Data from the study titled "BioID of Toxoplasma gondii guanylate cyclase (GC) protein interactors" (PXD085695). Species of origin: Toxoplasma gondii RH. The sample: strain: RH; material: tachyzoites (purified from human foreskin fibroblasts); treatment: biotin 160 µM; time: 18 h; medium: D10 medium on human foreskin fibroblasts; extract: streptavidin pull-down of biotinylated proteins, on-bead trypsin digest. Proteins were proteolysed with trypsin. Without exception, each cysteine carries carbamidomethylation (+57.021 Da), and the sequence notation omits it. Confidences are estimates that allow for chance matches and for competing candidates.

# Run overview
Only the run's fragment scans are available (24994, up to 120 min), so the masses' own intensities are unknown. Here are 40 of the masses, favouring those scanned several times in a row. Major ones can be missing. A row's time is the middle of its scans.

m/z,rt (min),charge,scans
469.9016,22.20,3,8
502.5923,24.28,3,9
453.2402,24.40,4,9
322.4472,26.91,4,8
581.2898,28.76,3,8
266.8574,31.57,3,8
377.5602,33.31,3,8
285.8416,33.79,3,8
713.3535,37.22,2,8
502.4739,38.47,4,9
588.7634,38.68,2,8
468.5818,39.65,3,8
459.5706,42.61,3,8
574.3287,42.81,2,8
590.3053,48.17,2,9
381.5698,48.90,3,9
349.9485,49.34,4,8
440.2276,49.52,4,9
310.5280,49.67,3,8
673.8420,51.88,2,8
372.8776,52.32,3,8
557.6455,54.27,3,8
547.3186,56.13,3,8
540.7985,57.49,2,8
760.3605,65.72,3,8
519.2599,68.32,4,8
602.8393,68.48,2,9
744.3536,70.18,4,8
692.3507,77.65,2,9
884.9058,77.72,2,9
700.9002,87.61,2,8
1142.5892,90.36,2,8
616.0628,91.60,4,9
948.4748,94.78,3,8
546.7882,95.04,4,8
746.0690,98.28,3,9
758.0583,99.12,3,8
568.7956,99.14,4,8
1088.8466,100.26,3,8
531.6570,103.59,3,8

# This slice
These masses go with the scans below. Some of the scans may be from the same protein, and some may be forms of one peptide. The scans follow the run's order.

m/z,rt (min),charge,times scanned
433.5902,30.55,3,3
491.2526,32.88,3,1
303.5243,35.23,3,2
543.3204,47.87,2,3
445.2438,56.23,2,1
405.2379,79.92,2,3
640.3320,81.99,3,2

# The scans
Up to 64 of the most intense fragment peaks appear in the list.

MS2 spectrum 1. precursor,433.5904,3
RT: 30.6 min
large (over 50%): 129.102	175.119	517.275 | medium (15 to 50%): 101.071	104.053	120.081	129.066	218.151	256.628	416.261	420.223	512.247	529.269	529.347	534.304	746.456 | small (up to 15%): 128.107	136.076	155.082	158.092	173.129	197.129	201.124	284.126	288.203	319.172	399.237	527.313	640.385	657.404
Candidates, best first: {"KREDLQLQIR": 0.99}
Protein: Importin subunit alpha (BN1205_056000, A0A0F7UQ95)
Matched peaks:
175.119	y1+
416.261	y3+
529.347	y4+
256.628	b4-NH3++
529.269	b4+
101.071	Q immonium
512.247	b4-NH3+
399.237	y3-NH3+
288.203	y2+
158.092	y1-NH3+
657.404	y5+

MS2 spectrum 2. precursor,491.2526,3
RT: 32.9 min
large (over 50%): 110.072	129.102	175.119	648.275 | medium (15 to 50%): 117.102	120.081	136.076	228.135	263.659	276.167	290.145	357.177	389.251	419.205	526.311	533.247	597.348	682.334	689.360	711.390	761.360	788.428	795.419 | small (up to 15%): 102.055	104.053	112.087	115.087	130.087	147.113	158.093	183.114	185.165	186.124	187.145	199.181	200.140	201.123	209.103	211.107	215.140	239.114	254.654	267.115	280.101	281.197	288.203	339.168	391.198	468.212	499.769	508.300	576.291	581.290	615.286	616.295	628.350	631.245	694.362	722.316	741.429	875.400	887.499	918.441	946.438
Candidates, best first: {"RFDGGDLNAHTIR": 0.99}
Protein: RNA binding protein, putative (BN1205_107270, B9PZC9)
Matched peaks:
648.275	b6+
110.072	H immonium
175.119	y1+
389.251	y3+
526.311	y4+
120.081	F immonium
597.348	y5+
711.390	y6+
263.659	y4++
419.205	b3+
533.247	b5+
761.360	b7+
186.124	y3-H2O++
918.441	a9+
158.093	y1-NH3+
875.400	b8+
254.654	y4-H2O++
631.245	b6-NH3+
239.114	int. HT
946.438	b9+
288.203	y2+
508.300	y4-H2O+
112.087	R-NH3 immonium
215.140	int. TI
187.145	int. TI-CO
694.362	y6-NH3+
209.103	int. AH
Likely also present: VQEVQVVGVKDDR [z=3] - b2+ 228.135, y2+ 290.145, b3+ 357.177, y6+ 689.360, y7+ 788.428, y8+ 887.499

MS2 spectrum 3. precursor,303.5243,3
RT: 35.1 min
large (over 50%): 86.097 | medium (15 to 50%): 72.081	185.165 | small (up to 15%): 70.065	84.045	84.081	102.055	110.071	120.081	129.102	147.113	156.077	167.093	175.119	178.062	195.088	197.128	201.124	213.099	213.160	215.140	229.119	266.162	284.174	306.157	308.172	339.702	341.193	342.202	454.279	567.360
Candidates, best first: {"LVELLGHK": 0.99}
Protein: Importin subunit alpha (BN1205_056000, A0A0F7UQ95)
Matched peaks:
86.097	L/I immonium
72.081	V immonium
185.165	a2+
195.088	int. GH
110.071	H immonium
341.193	y3+
201.124	int. VE-CO
84.081	K-NH3 immonium
229.119	int. VE
213.160	b2+
454.279	y4+
129.102	y1-H2O+
284.174	y2+
147.113	y1+
342.202	b3+
567.360	y5+
102.055	E immonium
84.045	E-H2O immonium
167.093	int. GH-CO
266.162	y2-H2O+
308.172	int. LGH
339.702	y6-H2O++

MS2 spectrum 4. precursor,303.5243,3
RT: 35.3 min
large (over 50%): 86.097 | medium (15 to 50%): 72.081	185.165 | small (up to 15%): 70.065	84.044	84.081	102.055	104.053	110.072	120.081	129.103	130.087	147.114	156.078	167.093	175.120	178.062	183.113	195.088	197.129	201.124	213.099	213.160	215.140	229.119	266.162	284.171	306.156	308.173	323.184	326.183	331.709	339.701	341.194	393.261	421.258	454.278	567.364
Same precursor as scan 3 and at about the same time. Recurring here: that scan's b2+, y1+, y2+, y3+, y4+ and y5+.
Candidates, best first: {"LVELLGHK": 0.99}
Protein: Importin subunit alpha (BN1205_056000, A0A0F7UQ95)
Matched peaks:
86.097	L/I immonium
72.081	V immonium
185.165	a2+
201.124	int. VE-CO
195.088	int. GH
110.072	H immonium
341.194	y3+
229.119	int. VE
84.081	K-NH3 immonium
454.278	y4+
213.160	b2+
567.364	y5+
167.093	int. GH-CO
284.171	y2+
147.114	y1+
308.173	int. LGH
102.055	E immonium
129.103	y1-H2O+
84.044	E-H2O immonium
266.162	y2-H2O+
130.087	y1-NH3+
339.701	y6-H2O++
323.184	y3-H2O+
421.258	int. LLGH

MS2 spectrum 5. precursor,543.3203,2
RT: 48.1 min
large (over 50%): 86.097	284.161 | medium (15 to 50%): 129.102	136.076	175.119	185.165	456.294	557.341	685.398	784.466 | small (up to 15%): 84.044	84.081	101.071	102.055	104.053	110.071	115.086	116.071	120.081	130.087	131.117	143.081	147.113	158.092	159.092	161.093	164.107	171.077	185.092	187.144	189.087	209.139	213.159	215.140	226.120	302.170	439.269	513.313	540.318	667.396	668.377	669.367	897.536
Candidates, best first: {"STLVQTPALR": 0.99}
Protein: Importin subunit alpha (BN1205_056000, A0A0F7UQ95)
Matched peaks:
86.097	L/I immonium
284.161	b3-H2O+
685.398	y6+
456.294	y4+
175.119	y1+
784.466	y7+
557.341	y5+
185.165	int. LV-CO
189.087	b2+
171.077	b2-H2O+
302.170	b3+
161.093	a2+
84.044	Q-NH3 immonium
439.269	y4-NH3+
187.144	int. TL-CO
215.140	int. TL
668.377	y6-NH3+
101.071	Q immonium
213.159	int. LV
540.318	y5-NH3+
158.092	y1-NH3+

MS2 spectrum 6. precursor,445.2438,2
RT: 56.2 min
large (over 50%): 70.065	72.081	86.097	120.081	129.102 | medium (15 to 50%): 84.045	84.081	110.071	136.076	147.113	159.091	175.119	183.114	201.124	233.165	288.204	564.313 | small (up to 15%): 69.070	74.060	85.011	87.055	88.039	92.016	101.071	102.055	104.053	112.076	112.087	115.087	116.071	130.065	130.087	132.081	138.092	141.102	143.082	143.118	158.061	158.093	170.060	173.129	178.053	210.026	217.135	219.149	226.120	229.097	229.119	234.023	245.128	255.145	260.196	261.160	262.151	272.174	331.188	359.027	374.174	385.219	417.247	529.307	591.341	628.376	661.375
Candidates, best first: {"EVPFEIR": 0.95}
Protein: Spindle assembly abnormal protein 6 N-terminal domain-containing protein (BN1205_042045, V4Z7V4)
Matched peaks:
86.097	L/I immonium
70.065	P immonium
72.081	V immonium
120.081	F immonium
201.124	a2+
175.119	y1+
84.045	E-H2O immonium
564.313	y4+
288.204	y2+
217.135	int. PF-CO
331.188	y5++
417.247	y3+
102.055	a1+
661.375	y5+
158.093	y1-NH3+
245.128	int. PF
229.119	b2+
374.174	int. PFE
112.087	R-NH3 immonium

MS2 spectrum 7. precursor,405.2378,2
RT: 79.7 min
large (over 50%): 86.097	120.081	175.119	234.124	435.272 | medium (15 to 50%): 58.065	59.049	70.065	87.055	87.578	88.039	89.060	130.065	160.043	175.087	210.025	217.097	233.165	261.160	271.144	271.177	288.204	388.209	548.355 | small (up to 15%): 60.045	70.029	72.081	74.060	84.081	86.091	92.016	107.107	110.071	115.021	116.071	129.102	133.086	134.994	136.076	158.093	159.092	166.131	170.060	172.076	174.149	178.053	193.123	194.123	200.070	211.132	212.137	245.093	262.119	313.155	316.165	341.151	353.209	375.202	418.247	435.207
Candidates, best first: {"GFGLLFR": 0.50, "other": 0.50}
Protein: Signal peptidase (BN1205_031760, B9QND8), if the peptide is right
Matched peaks:
120.081	F immonium
234.124	a3+
435.272	y3+
86.097	L/I immonium
175.119	y1+
548.355	y4+
233.165	int. LF-CO
261.160	int. LF
262.119	b3+
375.202	b4+
158.093	y1-NH3+
418.247	y3-NH3+

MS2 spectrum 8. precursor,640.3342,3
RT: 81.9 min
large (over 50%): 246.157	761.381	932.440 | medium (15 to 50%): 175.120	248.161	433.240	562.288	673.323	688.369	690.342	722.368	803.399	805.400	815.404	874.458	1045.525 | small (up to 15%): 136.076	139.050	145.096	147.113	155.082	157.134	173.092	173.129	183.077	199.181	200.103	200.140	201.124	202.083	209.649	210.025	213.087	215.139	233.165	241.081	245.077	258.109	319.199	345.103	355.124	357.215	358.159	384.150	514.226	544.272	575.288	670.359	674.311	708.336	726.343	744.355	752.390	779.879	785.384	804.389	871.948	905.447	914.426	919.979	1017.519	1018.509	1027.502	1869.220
Candidates, best first: {"KLDMSLDELIAQENATK": 0.99}
Protein: RNA binding protein, putative (BN1205_107270, B9PZC9)
Matched peaks:
761.381	y7+
932.440	b8+
1045.525	b9+
690.342	y6+
874.458	y8+
803.399	b7+
673.323	y6-NH3+
562.288	y5+
433.240	y4+
688.369	b6+
248.161	y2+
245.077	int. DE
147.113	y1+
744.355	y7-NH3+
155.082	int. AT-H2O
914.426	b8-H2O+
200.103	int. AQ
319.199	y3+
145.096	int. AT-CO
173.092	int. AT
173.129	int. SL-CO
544.272	y5-H2O+
357.215	b3+
785.384	b7-H2O+
670.359	b6-H2O+
258.109	int. QE
575.288	b5+
201.124	int. SL
358.159	int. LDE

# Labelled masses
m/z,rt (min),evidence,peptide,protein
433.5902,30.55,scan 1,KREDLQLQIR,Importin subunit alpha (A0A0F7UQ95)
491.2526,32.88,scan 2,RFDGGDLNAHTIR,"RNA binding protein, putative (B9PZC9)"
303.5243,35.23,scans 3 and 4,LVELLGHK,Importin subunit alpha (A0A0F7UQ95)
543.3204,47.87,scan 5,STLVQTPALR,Importin subunit alpha (A0A0F7UQ95)
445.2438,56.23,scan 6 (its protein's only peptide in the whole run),EVPFEIR,Spindle assembly abnormal protein 6 N-terminal domain-containing protein (V4Z7V4) (rests on one peptide)
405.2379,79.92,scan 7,GFGLLFR (only a guess),"Signal peptidase (B9QND8), if the peptide is right"
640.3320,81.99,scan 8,KLDMSLDELIAQENATK,"RNA binding protein, putative (B9PZC9)"

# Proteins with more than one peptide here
- Scans 1, 3, 4 and 5: 3 peptides of Importin subunit alpha (BN1205_056000, A0A0F7UQ95). These scans cover residues 22-31 and 302-319 of its 545 residues.
- Scans 2 and 8: 2 peptides of RNA binding protein, putative (BN1205_107270, B9PZC9). These scans cover residues 12-28 and 356-368 of its 372 residues.